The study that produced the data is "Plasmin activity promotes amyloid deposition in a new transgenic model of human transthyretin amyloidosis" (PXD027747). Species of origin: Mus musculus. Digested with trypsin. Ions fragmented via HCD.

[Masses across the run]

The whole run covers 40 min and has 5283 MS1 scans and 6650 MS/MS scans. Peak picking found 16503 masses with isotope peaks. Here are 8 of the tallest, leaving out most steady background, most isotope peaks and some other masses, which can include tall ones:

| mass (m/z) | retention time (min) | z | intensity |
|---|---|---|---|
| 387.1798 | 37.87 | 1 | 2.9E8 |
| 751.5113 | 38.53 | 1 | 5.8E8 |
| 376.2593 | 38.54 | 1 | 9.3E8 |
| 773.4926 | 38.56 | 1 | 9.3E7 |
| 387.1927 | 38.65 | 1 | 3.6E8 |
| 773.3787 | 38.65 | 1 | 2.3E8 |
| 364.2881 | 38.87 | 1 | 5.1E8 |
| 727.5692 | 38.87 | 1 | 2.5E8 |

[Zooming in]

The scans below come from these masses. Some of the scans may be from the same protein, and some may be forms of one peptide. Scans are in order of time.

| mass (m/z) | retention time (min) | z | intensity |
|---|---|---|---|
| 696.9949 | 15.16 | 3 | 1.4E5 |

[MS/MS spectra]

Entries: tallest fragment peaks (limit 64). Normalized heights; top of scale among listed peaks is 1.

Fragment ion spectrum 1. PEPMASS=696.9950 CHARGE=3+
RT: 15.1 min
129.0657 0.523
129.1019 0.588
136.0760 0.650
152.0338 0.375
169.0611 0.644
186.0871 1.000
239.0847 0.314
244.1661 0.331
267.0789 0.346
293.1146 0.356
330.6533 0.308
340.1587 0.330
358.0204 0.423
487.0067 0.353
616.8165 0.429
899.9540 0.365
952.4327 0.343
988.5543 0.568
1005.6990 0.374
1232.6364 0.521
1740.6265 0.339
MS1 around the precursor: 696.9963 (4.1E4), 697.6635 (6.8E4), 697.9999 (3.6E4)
Proposed peptide: GQYCYELDETAVRPGYPK
Confidence in the match: 0.60
Labelled peaks:
y2 +PK: 244.17
y9: 988.55
y11 +DE: 1232.64
y11²⁺: 616.82
y16²⁺: 952.43
b2 +GQ: 186.09
y1-H2O: 129.10
b2-NH3: 169.06
internal-YC-CO: 239.08
internal-YC: 267.08
internal-YE: 293.11
Y immonium: 136.08

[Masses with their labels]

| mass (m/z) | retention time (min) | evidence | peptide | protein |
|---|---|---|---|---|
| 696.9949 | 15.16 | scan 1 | GQYCYELDETAVRPGYPK (uncertain) | Vtn, if the peptide is right |